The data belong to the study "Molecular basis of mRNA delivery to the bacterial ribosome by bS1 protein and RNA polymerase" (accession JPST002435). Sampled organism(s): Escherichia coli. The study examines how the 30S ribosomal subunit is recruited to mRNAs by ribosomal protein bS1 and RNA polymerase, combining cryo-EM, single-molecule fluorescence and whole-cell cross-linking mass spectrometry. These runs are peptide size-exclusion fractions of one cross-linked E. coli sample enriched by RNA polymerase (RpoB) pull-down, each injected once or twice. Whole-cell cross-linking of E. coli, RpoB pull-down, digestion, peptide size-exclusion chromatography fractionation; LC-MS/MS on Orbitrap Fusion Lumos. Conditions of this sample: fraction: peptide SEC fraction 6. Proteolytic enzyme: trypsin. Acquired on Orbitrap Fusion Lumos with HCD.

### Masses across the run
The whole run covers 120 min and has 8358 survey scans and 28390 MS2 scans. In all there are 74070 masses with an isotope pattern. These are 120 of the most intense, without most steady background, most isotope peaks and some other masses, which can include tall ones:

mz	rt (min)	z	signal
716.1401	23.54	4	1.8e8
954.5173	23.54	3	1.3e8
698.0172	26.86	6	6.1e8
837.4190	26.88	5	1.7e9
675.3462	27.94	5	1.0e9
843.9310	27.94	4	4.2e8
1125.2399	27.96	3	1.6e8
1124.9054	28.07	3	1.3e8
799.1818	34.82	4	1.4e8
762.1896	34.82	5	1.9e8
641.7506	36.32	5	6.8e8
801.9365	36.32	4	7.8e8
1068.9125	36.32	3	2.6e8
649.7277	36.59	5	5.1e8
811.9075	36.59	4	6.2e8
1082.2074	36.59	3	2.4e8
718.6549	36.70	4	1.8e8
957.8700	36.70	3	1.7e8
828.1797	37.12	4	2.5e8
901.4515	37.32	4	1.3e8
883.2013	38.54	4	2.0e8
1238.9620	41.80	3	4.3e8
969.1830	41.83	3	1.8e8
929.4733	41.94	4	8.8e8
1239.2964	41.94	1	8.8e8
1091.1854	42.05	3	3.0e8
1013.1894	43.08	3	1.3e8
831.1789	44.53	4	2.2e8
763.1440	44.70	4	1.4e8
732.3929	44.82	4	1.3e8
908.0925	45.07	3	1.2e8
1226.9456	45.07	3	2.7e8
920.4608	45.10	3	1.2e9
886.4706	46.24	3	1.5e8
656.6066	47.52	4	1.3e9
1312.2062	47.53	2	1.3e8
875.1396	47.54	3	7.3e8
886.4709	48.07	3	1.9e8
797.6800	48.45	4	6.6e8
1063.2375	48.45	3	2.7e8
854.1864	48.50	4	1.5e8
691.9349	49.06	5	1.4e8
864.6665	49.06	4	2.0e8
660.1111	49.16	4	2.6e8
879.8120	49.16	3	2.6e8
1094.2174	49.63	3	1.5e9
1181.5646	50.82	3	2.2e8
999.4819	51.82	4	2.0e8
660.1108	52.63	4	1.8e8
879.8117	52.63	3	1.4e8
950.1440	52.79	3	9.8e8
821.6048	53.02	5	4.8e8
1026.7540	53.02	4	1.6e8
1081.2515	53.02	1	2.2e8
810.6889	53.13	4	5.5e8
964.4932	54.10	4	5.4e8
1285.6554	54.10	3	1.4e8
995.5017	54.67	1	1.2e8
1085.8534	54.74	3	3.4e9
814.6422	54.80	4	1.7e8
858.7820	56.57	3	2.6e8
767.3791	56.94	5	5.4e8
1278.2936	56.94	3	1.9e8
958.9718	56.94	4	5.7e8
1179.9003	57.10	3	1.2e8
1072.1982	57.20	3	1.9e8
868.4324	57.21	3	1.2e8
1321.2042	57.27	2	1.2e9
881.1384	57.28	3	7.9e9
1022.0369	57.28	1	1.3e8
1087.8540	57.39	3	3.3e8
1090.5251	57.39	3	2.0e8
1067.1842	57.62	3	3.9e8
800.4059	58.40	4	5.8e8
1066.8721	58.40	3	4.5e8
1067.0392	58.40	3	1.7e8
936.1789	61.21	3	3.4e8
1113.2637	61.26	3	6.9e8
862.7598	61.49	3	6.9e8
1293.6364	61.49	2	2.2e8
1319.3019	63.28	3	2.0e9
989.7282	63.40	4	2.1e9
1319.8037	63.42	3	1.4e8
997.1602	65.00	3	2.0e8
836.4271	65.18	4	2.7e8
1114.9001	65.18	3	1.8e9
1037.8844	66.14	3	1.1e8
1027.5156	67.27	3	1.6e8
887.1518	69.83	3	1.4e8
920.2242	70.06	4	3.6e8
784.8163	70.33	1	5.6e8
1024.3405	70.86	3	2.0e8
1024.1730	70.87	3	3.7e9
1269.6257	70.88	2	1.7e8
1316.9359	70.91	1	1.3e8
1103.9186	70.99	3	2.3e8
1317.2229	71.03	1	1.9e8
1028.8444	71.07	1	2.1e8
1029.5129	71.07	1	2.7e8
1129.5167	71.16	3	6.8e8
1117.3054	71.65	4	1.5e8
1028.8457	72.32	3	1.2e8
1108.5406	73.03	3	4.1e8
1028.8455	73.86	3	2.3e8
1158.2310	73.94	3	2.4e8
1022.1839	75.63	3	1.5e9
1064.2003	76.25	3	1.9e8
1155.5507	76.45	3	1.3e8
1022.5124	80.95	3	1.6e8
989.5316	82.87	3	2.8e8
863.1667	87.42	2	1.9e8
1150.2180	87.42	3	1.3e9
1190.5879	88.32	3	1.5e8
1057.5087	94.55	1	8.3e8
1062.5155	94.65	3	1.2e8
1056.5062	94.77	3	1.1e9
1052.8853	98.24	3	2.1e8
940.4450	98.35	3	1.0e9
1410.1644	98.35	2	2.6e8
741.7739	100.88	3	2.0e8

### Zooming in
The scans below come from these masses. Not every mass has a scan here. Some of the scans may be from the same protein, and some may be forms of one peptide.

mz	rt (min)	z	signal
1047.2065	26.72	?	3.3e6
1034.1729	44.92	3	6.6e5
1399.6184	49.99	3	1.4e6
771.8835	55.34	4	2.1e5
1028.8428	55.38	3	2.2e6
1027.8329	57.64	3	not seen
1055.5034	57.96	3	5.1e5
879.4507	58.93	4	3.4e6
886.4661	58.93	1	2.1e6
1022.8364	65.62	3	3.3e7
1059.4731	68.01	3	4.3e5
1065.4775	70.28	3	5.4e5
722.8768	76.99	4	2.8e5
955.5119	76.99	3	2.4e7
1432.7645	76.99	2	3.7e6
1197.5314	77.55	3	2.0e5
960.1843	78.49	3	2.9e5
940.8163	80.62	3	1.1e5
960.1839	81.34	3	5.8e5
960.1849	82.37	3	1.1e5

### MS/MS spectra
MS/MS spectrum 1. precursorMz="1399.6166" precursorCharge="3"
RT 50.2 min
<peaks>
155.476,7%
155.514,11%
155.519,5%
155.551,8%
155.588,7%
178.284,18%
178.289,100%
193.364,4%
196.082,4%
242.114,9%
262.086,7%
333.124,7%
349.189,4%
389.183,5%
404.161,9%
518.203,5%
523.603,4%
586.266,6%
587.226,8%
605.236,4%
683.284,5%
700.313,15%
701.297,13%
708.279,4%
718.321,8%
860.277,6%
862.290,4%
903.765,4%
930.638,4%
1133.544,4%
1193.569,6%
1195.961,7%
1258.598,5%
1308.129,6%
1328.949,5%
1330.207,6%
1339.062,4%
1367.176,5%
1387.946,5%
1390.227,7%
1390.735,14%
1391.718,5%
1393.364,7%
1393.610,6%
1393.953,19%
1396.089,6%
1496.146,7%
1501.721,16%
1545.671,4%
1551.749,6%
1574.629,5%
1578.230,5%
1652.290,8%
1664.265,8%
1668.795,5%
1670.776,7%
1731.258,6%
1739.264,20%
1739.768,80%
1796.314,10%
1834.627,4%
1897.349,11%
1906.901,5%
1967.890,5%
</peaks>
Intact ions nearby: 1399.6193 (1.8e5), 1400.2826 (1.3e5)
Ion assignments: -
Rank 1: no reliable match

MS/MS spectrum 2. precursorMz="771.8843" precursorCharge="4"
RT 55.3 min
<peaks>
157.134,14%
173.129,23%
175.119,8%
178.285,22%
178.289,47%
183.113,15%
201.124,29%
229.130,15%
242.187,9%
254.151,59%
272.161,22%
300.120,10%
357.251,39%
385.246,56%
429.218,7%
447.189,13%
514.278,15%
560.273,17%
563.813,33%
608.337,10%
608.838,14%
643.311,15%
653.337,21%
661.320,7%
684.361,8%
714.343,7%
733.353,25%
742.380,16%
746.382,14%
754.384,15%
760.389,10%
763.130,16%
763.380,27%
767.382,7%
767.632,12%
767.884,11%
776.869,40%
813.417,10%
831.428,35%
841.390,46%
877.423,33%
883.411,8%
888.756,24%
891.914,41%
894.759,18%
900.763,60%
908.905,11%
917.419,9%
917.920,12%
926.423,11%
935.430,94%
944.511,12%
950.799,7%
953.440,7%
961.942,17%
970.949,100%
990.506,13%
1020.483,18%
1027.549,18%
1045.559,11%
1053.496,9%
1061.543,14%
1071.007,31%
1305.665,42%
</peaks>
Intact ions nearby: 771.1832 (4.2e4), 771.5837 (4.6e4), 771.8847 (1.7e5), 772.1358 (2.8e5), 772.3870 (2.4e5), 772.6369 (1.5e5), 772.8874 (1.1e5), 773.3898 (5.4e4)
Ion assignments: 173.129 a2, 175.119 y1, 183.113 b2-18, 201.124 b2, 254.151 b3-18, 272.161 b3, 300.120 internal PSD, 357.251 a4, 385.246 b4, 447.189 internal PSDF, 560.273 internal PSDFI, 653.337 y11(2+), 661.320 internal PSDFIT, 684.361 b7, 714.343 y19(3+), 733.353 y12(2+), 746.382 y6, 767.382 precursor-18(4+), 767.632 precursor-17(4+), 767.884 precursor-17(4+) 13C, 776.869 y13(2+), 813.417 b8-18, 831.428 b8, 841.390 y14(2+), 877.423 y7, 891.914 y15(2+), 900.763 y24(3+), 926.423 y16-18(2+), 935.430 y16(2+), 944.511 b9, 961.942 y17-18(2+), 970.949 y17(2+), 990.506 y8, 1020.483 y18(2+), 1027.549 b10-18, 1045.559 b10, 1061.543 y9, 1071.007 y19(2+), 1305.665 y11
Rank 1: VTAIPSDFITVASTESC(cam)PFAIMANEEKR (confidence 0.99)

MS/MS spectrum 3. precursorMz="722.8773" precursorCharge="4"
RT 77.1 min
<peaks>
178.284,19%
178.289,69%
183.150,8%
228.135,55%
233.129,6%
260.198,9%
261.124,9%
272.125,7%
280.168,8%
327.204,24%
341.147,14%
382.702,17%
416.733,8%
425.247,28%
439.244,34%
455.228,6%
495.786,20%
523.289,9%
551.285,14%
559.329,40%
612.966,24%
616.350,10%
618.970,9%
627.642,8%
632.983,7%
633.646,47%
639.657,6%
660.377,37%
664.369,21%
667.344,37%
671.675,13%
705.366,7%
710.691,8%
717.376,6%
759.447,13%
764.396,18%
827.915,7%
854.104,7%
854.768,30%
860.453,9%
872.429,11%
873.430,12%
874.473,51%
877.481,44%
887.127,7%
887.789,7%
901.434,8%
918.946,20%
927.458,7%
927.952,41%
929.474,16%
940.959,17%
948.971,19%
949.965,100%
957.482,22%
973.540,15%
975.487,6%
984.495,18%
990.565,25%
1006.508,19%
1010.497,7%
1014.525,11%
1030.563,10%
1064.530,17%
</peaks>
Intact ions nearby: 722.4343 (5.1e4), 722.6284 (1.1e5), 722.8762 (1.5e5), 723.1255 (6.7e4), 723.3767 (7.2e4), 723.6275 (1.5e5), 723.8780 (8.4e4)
Ion assignments: 228.135 b2, 233.129 internal PY-28, 260.198 y2, 261.124 internal PY, 272.125 internal GVD, 280.168 y5(2+), 327.204 b3, 341.147 internal PEN, 551.285 internal PENPI, 559.329 y5, 660.377 y6, 664.369 internal PENPII, 667.344 b6, 759.447 y7, 764.396 b7, 860.453 b8-17, 874.473 y8, 877.481 b8, 901.434 y17(2+), 940.959 y18-18(2+), 949.965 y18(2+), 973.540 y9, 990.565 b9, 1006.508 y19(2+), 1030.563 y10
Rank 1: LNVPENPIIPYIEGDGIGVDVTPAMLK, carrying an aluminium ion in place of three protons (+23.958 Da) at an undetermined site (confidence 0.90)

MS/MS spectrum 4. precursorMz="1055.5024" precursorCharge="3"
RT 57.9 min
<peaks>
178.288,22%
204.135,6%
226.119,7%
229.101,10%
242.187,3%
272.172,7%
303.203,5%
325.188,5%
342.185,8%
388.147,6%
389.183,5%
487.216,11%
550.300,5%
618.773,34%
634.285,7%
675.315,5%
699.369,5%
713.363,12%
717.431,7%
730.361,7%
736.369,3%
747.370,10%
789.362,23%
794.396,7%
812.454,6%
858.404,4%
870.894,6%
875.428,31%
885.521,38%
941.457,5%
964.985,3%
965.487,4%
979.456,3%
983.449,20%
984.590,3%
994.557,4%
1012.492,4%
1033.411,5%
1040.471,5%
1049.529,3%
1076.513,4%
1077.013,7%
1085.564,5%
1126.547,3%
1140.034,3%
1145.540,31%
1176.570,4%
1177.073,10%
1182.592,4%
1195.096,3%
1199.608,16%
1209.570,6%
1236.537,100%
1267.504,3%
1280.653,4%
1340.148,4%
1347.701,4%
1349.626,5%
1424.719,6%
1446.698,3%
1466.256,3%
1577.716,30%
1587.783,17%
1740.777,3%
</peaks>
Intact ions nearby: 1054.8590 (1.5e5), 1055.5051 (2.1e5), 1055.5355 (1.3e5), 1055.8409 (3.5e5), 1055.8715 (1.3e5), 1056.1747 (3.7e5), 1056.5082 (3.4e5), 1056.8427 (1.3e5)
Ion assignments: 204.135 y2, 226.119 internal QP, 229.101 internal PM, 303.203 y3, 325.188 internal PLN, 342.185 internal PMI, 388.147 b4, 389.183 internal PQY, 487.216 b5, 550.300 internal PLNPQ, 618.773 y11(2+), 634.285 b6, 675.315 y12(2+), 713.363 internal PLNPQY, 730.361 internal PQYPMI, 736.369 y7, 747.370 b7, 789.362 y14(2+), 858.404 b8-17, 870.894 y15(2+), 875.428 b8, 979.456 y9, 983.449 y17(2+), 1040.471 y18(2+), 1085.564 b10, 1145.540 y20(2+), 1182.592 b11-17, 1199.608 b11, 1209.570 y21(2+), 1236.537 y11, 1349.626 y12, 1424.719 b13, 1577.716 y14, 1587.783 b14, 1740.777 y15
Rank 1: DSGQVFLQPLNPQYPMIPC(cam)NESC(cam)SVVGK (confidence 0.99)

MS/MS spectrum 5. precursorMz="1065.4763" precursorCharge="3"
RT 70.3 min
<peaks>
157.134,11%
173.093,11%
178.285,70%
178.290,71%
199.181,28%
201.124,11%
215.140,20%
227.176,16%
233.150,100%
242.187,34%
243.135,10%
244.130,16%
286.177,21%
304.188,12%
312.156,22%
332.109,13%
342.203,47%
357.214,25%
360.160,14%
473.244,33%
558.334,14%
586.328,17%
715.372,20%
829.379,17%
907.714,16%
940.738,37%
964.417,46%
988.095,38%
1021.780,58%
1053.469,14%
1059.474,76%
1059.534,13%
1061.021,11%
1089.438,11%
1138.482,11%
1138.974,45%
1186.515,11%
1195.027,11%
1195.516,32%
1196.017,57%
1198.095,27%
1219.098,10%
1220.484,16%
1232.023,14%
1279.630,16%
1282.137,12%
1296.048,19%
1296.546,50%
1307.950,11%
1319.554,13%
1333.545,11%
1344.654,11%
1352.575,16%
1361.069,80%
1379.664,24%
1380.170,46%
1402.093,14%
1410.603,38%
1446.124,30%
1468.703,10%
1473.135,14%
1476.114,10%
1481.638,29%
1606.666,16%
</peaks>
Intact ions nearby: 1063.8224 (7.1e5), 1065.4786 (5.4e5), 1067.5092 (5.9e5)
Ion assignments: 173.093 internal AT, 199.181 a2, 201.124 internal IS, 215.140 y2-18, 227.176 b2, 233.150 y2, 243.135 internal LE, 244.130 internal AAT, 286.177 y3-18, 304.188 y3, 332.109 internal SDE, 342.203 b3, 357.214 y4-18, 360.160 internal IDM, 473.244 b4, 558.334 a5, 586.328 b5, 715.372 b6, 1059.474 precursor-18(3+), 1138.974 b19(2+), 1186.515 b20-18(2+), 1195.516 b20(2+), 1196.017 b20(2+) 13C, 1220.484 b10, 1232.023 y22-17(2+), 1296.048 y23-18(2+), 1296.546 b22(2+), 1319.554 b11, 1361.069 b23(2+), 1402.093 b24-17(2+), 1410.603 b24(2+), 1446.124 b25(2+), 1473.135 b26-17(2+), 1476.114 y26-17(2+), 1481.638 b26(2+)
Rank 1: LIDMLEDC(cam)DDVQEVYHN(deam)GEISDEVAATL (confidence 0.90) / LIDMLEDC(cam)DDVQ(deam)EVYHNGEISDEVAATL (confidence 0.05)

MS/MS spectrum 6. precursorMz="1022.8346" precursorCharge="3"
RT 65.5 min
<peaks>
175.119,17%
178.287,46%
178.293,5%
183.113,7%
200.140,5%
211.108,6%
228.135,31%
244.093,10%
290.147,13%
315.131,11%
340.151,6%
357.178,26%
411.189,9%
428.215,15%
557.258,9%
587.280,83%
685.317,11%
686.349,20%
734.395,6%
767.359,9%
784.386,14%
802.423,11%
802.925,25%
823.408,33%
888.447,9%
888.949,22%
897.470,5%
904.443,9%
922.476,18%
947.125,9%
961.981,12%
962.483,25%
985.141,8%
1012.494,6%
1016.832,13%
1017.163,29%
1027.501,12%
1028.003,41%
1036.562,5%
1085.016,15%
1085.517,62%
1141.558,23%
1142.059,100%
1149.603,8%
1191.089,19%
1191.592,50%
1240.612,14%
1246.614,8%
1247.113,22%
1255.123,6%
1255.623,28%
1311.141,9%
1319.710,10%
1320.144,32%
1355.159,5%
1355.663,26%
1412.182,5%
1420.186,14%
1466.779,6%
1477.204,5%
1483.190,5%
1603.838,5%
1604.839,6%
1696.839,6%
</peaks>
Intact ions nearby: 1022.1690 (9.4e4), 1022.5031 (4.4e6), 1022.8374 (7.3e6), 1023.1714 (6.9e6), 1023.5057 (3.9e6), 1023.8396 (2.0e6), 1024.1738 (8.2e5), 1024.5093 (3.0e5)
Ion assignments: -
Rank 1: unknown

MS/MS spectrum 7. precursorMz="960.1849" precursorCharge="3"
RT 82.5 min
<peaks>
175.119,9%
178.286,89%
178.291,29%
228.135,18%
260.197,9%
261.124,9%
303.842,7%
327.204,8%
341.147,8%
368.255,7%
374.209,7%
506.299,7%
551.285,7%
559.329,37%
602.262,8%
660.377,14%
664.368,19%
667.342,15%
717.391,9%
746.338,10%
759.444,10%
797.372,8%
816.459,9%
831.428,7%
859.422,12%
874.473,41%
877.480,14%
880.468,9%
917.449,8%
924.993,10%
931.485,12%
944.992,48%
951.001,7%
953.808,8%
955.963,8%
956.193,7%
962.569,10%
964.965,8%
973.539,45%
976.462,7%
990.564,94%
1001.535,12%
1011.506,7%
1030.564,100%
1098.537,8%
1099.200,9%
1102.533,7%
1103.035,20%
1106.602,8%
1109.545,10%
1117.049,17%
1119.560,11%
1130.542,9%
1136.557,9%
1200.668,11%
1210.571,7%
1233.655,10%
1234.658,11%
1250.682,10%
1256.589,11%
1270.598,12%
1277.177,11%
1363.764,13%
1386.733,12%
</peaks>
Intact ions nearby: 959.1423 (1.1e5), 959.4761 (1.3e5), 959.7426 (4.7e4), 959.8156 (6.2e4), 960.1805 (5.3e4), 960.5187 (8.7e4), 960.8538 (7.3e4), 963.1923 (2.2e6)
Ion assignments: -
Rank 1: no reliable match

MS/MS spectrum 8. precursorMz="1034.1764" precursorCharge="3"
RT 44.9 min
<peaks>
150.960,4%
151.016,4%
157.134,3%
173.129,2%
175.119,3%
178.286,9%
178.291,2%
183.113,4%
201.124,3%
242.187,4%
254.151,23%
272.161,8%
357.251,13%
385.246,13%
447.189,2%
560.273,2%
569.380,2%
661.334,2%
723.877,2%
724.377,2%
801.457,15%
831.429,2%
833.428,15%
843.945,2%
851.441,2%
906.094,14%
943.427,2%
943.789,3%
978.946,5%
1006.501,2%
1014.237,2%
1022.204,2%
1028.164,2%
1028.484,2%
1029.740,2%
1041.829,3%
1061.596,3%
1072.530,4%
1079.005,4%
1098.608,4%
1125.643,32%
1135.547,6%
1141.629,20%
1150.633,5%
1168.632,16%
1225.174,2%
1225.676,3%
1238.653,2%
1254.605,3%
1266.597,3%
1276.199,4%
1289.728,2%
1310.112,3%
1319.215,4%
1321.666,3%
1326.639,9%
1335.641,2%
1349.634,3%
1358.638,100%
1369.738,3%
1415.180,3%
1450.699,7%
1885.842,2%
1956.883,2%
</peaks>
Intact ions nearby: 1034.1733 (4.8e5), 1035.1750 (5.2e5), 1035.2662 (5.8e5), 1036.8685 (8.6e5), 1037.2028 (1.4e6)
Relative to scan 2, the neutral mass is about 16.00 Da heavier. The peaks in common include scan 2's b2, b3, b4, b8 and y1. Moved by the same mass, divided by the ion's charge: scan 2's y8 to 1006.501, y11 to 1321.666, y11(2+) to 661.334, y16(2+) to 943.427, y17(2+) to 978.946.
Ion assignments: 173.129 a2, 175.119 y1, 183.113 b2-18, 201.124 b2, 254.151 b3-18, 272.161 b3, 357.251 a4, 385.246 b4, 447.189 internal PSDF, 560.273 internal PSDFI, 661.334 y11(2+), 831.429 b8, 943.427 y16(2+), 943.789 y25(3+), 978.946 y17(2+), 1006.501 y8, 1028.164 precursor-18(3+), 1028.484 y18(2+), 1079.005 y19(2+), 1135.547 y20(2+), 1266.597 y22(2+), 1310.112 y23(2+), 1321.666 y11, 1326.639 y24-64(2+), 1349.634 y24-18(2+), 1358.638 y24(2+), 1415.180 y25(2+), 1450.699 y26(2+), 1885.842 y16, 1956.883 y17
Rank 1: VTAIPSDFITVASTESC(cam)PFAIM(ox)ANEEKR (confidence 0.90)

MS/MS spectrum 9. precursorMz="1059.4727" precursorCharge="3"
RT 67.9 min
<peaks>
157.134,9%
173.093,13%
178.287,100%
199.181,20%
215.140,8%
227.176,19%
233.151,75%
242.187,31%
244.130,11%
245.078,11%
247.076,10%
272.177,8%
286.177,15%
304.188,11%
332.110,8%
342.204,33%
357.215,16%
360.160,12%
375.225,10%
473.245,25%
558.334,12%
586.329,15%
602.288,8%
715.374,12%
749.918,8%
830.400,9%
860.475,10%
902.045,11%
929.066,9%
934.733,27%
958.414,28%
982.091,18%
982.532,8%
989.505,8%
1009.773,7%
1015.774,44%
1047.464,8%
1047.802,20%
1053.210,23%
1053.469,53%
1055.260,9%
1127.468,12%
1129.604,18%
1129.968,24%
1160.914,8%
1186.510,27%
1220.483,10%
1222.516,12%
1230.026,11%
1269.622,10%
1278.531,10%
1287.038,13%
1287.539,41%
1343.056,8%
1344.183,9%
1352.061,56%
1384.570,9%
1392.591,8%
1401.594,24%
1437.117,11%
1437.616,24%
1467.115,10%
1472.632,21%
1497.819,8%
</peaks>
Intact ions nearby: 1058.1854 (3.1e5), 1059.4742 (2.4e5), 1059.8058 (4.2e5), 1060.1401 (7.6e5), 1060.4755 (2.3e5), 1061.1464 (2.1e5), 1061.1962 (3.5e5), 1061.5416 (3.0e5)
Compared with scan 5, this peptide measures about 18.01 Da lighter. Shared peaks include that scan's b2, b3, b4, b5, b6, b10, y2 and y3. Moved by the same mass, divided by the ion's charge: scan 5's b19(2+) to 1129.968, b20(2+) to 1186.510, b22(2+) to 1287.539, b23(2+) to 1352.061, b24(2+) to 1401.594.
Ion assignments: 173.093 internal AT, 199.181 a2, 215.140 y2-18, 227.176 b2, 233.151 y2, 244.130 internal AAT, 245.078 internal ED, 247.076 internal DM, 286.177 y3-18, 304.188 y3, 332.110 internal SDE, 342.204 b3, 357.215 y4-18, 360.160 internal IDM, 375.225 y4, 473.245 b4, 558.334 a5, 586.329 b5, 715.374 b6, 830.400 b7, 1053.469 precursor-18(3+), 1129.968 b19(2+), 1186.510 b20(2+), 1220.483 b10, 1222.516 y22-18(2+), 1230.026 b21(2+), 1278.531 b22-18(2+), 1287.038 y23-18(2+), 1287.539 b22(2+), 1343.056 b23-18(2+), 1352.061 b23(2+), 1392.591 b24-18(2+), 1401.594 b24(2+), 1437.117 b25(2+), 1437.616 b25(2+) 13C, 1467.115 y26-17(2+), 1472.632 b26(2+)
Rank 1: LIDMLEDC(cam)DDVQEVYHN(-nh3)GEISDEVAATL (confidence 0.55) / LIDMLEDC(cam)DDVQ(-nh3)EVYHNGEISDEVAATL (confidence 0.10)

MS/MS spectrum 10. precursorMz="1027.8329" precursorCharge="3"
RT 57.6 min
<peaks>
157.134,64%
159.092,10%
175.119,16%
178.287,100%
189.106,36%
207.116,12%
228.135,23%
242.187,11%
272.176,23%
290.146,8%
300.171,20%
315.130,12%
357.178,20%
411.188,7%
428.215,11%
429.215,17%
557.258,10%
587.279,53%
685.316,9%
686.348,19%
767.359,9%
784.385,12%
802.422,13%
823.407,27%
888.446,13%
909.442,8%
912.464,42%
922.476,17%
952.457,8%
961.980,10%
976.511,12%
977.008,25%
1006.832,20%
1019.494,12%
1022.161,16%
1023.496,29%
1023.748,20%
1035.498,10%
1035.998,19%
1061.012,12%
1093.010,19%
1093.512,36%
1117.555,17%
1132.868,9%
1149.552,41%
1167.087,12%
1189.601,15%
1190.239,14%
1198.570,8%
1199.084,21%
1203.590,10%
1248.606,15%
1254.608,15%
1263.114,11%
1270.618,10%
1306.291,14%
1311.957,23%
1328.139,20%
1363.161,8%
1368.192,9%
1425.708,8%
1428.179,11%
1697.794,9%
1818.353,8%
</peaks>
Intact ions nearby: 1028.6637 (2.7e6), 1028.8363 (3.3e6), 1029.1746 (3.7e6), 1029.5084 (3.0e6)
Ion assignments: 175.119 y1, 228.135 b2, 290.146 y2, 315.130 internal NEA, 357.178 b3, 411.188 b4-17, 428.215 b4, 557.258 b5, 587.279 y5, 685.316 b6, 686.348 y6, 767.359 b7-17, 784.385 b7, 802.422 y14(2+), 823.407 y7, 888.446 y16(2+), 922.476 y8, 961.980 y17(2+), 1022.161 precursor-17(3+), 1035.498 y18(2+), 1035.998 y18(2+) 13C, 1061.012 y19-64(2+), 1093.010 y19(2+), 1093.512 y19(2+) 13C, 1117.555 y20-64(2+), 1149.552 y20(2+), 1167.087 y21-64(2+), 1198.570 b21(2+), 1199.084 y21(2+), 1254.608 y22-17(2+), 1263.114 y22(2+), 1363.161 y24(2+)
Rank 1: LNEAEQVLDM(ox)FGDHFGLNIVHVPAEDR (confidence 0.99)

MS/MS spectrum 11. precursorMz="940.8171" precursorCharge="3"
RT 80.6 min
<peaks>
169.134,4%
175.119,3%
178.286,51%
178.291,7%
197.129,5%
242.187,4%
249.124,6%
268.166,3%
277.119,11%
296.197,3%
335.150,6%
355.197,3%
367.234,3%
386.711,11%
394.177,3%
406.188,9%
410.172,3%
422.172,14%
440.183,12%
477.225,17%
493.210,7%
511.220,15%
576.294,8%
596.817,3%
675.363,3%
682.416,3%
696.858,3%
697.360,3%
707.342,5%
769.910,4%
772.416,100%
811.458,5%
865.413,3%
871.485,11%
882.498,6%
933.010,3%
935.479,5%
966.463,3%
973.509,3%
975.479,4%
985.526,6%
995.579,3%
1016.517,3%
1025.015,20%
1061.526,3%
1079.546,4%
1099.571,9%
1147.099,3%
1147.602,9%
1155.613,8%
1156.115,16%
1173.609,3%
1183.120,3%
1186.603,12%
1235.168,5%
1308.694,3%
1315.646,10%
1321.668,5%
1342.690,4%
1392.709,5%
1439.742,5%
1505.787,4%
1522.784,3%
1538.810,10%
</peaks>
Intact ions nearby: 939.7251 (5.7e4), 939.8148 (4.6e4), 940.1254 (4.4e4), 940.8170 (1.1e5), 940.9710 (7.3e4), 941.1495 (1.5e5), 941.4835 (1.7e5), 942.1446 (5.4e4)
Ion assignments: 169.134 internal PV-28, 175.119 y1, 197.129 internal PV, 249.124 a2, 268.166 internal APV, 277.119 b2, 296.197 internal VPV, 335.150 y2, 355.197 internal PVGT, 367.234 internal PVVA, 386.711 y7(2+), 406.188 y3, 422.172 b3-18, 440.183 b3, 477.225 y4, 493.210 b4-18, 511.220 b4, 576.294 y5, 675.363 y6, 707.342 b6, 772.416 y7, 865.413 b8, 871.485 y8, 966.463 b9, 985.526 y9, 1061.526 b10-18, 1079.546 b10, 1099.571 y10, 1147.099 y22-17(2+), 1155.613 y22(2+), 1156.115 y22(2+) 13C, 1186.603 y11, 1315.646 y12, 1321.668 b12, 1392.709 b13, 1505.787 b14
Rank 1: EFYAPVGTTLLEALESNNVPVVAAC(cam)R (confidence 0.99)

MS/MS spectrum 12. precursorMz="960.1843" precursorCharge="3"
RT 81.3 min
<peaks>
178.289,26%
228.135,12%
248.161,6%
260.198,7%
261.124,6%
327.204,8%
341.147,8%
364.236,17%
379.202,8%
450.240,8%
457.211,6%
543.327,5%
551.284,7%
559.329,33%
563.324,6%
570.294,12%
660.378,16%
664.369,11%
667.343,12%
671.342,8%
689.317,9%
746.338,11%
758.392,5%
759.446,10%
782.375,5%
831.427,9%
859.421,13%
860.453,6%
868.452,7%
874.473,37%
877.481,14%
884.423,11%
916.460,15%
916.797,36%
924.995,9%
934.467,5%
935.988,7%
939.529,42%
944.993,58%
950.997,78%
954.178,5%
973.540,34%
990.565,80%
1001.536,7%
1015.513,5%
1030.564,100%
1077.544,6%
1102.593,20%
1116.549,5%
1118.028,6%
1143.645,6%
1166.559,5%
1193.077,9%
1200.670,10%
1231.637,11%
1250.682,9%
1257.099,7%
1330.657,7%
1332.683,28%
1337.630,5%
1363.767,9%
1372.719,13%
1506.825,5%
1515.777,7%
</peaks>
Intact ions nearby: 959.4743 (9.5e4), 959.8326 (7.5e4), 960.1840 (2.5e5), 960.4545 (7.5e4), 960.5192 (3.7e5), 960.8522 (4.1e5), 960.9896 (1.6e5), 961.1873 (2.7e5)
Compared with scan 3, the neutral mass is about 9.95 Da lighter. The peaks in common include scan 3's b9, y2, y5, y6, y7, y8, y9 and y10. Shifted by that mass, divided by the ion's charge: that scan's y18(2+) to 944.993, y19(2+) to 1001.536.
Ion assignments: 228.135 b2, 260.198 y2, 261.124 internal PY, 327.204 b3, 341.147 internal PEN, 551.284 internal PENPI, 559.329 y5, 563.324 y11-18(2+), 660.378 y6, 664.369 internal PENPII, 667.343 b6, 689.317 internal PYIE(me)GD, 758.392 y15(2+), 759.446 y7, 860.453 b8-17, 874.473 y8, 877.481 b8, 935.988 y18-18(2+), 944.993 y18(2+), 954.178 precursor-18(3+), 973.540 y9, 990.565 b9, 1001.536 y19(2+), 1030.564 y10, 1143.645 y11, 1200.670 y12, 1250.682 b11, 1363.767 b12, 1372.719 y14, 1506.825 b13, 1515.777 y15
Rank 1: LNVPENPIIPYIE(me)GDGIGVDVTPAMLK (confidence 0.90)

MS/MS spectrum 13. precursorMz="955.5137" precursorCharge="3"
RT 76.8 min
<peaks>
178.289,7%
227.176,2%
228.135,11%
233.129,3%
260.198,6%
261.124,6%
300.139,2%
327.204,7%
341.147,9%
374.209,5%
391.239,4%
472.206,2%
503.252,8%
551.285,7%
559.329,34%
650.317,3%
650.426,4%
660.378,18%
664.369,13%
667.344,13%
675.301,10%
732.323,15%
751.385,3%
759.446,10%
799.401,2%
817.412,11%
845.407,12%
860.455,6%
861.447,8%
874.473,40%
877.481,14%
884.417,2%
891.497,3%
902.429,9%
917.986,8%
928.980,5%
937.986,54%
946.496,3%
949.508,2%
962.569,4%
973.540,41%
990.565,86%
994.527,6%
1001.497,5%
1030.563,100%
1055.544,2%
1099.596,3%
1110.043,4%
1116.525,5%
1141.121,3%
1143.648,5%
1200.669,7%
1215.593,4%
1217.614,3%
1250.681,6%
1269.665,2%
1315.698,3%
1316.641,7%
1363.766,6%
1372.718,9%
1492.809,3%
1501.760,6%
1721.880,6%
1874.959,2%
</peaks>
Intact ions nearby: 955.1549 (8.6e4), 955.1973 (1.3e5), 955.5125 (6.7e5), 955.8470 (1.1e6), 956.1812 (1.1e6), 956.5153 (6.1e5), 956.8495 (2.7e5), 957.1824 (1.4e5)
Relative to scan 12, the neutral mass is about 14.01 Da lighter. The peaks in common include scan 12's y6, y7, y8, y9, y10, y11, y12 and y14. Moved by the same mass, divided by the ion's charge: scan 12's b13 to 1492.809, y15 to 1501.760, y15(2+) to 751.385, y18(2+) to 937.986, y19(2+) to 994.527.
Ion assignments: 227.176 internal II, 228.135 b2, 233.129 internal PY-28, 260.198 y2, 261.124 internal PY, 300.139 internal PAM, 327.204 b3, 341.147 internal PEN, 374.209 y3-17, 391.239 y3, 503.252 internal PYIE, 551.285 internal PENPI, 559.329 y5, 650.317 b6-17, 660.378 y6, 664.369 internal PENPII, 667.344 b6, 675.301 internal PYIEGD, 751.385 y15(2+), 759.446 y7, 860.455 b8-17, 874.473 y8, 877.481 b8, 928.980 y18-18(2+), 937.986 y18(2+), 949.508 precursor-18(3+), 962.569 a9, 973.540 y9, 990.565 b9, 994.527 y19(2+), 1030.563 y10, 1099.596 y21(2+), 1143.648 y11, 1200.669 y12, 1250.681 b11, 1269.665 y24(2+), 1315.698 y13, 1363.766 b12, 1372.718 y14, 1492.809 b13, 1501.760 y15, 1721.880 b16, 1874.959 y18
Rank 1: LNVPENPIIPYIEGDGIGVDVTPAMLK (confidence 0.99)

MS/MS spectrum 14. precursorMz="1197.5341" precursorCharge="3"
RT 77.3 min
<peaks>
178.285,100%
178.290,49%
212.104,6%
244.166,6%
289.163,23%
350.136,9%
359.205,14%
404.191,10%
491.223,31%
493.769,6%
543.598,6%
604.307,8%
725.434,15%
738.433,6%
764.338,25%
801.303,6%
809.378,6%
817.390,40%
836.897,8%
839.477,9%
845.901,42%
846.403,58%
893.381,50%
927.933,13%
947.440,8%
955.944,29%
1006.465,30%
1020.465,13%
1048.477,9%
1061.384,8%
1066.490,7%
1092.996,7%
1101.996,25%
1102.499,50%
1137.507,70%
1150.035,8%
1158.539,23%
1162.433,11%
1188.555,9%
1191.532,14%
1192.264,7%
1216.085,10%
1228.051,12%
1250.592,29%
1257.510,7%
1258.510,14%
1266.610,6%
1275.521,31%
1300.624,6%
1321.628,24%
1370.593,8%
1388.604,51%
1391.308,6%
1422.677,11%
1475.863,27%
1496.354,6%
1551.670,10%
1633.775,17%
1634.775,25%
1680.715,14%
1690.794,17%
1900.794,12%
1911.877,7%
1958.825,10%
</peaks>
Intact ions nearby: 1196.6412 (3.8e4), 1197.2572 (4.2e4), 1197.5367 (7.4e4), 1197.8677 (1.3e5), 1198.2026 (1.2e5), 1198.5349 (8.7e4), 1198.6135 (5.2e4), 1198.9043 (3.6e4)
Ion assignments: 212.104 internal GPG, 289.163 y2, 350.136 internal YEG, 404.191 y3, 491.223 y4, 604.307 y5, 764.338 y6, 801.303 b9, 817.390 y15(2+), 836.897 y16-18(2+), 845.901 y16(2+), 846.403 y16(2+) 13C, 893.381 y7, 955.944 y18(2+), 1006.465 y8, 1020.465 y19(2+), 1061.384 b11, 1092.996 y20-18(2+), 1101.996 y20(2+), 1102.499 y20(2+) 13C, 1137.507 y9, 1150.035 y21-17(2+), 1158.539 y21(2+), 1162.433 b12, 1191.532 precursor-18(3+), 1250.592 y10, 1257.510 b13-18, 1275.521 b13, 1321.628 y11, 1370.593 b14-18, 1388.604 b14, 1422.677 y12, 1551.670 b15, 1633.775 y15, 1634.775 y15 13C, 1680.715 b16, 1690.794 y16, 1900.794 b18
Rank 1: GVGGDDDANMETIIYEGYGPGGTAIMIEC(cam)LSDNR (confidence 0.99)

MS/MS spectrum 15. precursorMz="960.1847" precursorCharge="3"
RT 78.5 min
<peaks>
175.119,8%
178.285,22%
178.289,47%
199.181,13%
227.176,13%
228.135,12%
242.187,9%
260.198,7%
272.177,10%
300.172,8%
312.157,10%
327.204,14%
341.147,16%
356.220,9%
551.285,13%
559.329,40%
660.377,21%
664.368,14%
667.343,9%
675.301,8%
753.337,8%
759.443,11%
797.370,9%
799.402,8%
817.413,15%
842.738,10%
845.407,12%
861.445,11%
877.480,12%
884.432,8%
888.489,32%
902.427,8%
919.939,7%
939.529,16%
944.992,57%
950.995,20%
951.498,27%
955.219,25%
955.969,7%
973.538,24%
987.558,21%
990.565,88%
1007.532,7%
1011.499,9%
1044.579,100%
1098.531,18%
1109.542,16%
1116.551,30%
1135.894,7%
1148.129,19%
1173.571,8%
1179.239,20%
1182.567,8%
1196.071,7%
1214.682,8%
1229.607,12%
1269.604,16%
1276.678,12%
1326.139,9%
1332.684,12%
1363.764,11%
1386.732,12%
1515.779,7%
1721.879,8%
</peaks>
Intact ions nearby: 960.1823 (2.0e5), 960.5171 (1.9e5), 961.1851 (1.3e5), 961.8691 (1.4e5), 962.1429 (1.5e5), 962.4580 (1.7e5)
Ion assignments: -
Rank 1: unknown

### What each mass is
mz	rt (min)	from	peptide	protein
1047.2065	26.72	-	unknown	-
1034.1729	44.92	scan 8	VTAIPSDFITVASTESC(cam)PFAIM(ox)ANEEKR	guaA
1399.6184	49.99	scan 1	unknown	-
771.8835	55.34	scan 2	VTAIPSDFITVASTESC(cam)PFAIMANEEKR	guaA
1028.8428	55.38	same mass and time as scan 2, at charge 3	VTAIPSDFITVASTESC(cam)PFAIMANEEKR	guaA
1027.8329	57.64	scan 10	LNEAEQVLDM(ox)FGDHFGLNIVHVPAEDR	guaA
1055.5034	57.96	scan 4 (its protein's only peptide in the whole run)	DSGQVFLQPLNPQYPMIPC(cam)NESC(cam)SVVGK	Phage repressor protein CI (Q8X7M5) (rests on one peptide)
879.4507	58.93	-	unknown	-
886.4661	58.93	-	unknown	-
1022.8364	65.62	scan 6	unknown	-
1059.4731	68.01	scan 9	LIDMLEDC(cam)DDVQEVYHN(-nh3)GEISDEVAATL (uncertain)	yebC, if the peptide is right
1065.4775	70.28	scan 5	LIDMLEDC(cam)DDVQEVYHN(deam)GEISDEVAATL (site uncertain)	yebC
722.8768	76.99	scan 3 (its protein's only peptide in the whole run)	LNVPENPIIPYIEGDGIGVDVTPAMLK + an aluminium ion in place of three protons (+23.958 Da) (site open)	icd (rests on one peptide)
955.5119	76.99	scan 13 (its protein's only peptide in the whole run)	LNVPENPIIPYIEGDGIGVDVTPAMLK	icd (rests on one peptide)
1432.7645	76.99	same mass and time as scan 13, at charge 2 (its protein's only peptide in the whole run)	LNVPENPIIPYIEGDGIGVDVTPAMLK	icd (rests on one peptide)
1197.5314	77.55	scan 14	GVGGDDDANMETIIYEGYGPGGTAIMIEC(cam)LSDNR	yebC
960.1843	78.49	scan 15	unknown	-
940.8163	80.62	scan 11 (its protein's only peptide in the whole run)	EFYAPVGTTLLEALESNNVPVVAAC(cam)R	hcr (rests on one peptide)
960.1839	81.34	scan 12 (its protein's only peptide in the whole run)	LNVPENPIIPYIE(me)GDGIGVDVTPAMLK	icd (rests on one peptide)
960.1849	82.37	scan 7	unknown	-

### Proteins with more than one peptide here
- Scans 2, 8 and 10: 2 peptides of GMP synthase [glutamine-hydrolyzing] (guaA, P04079). These scans cover residues 147-174 and 267-293 of its 525 residues.
- Scans 5 and 14: 2 peptides of Probable transcriptional regulatory protein YebC (yebC, P67176). These scans cover residues 73-106 and 219-246 of its 246 residues. Scan 9 may belong here too.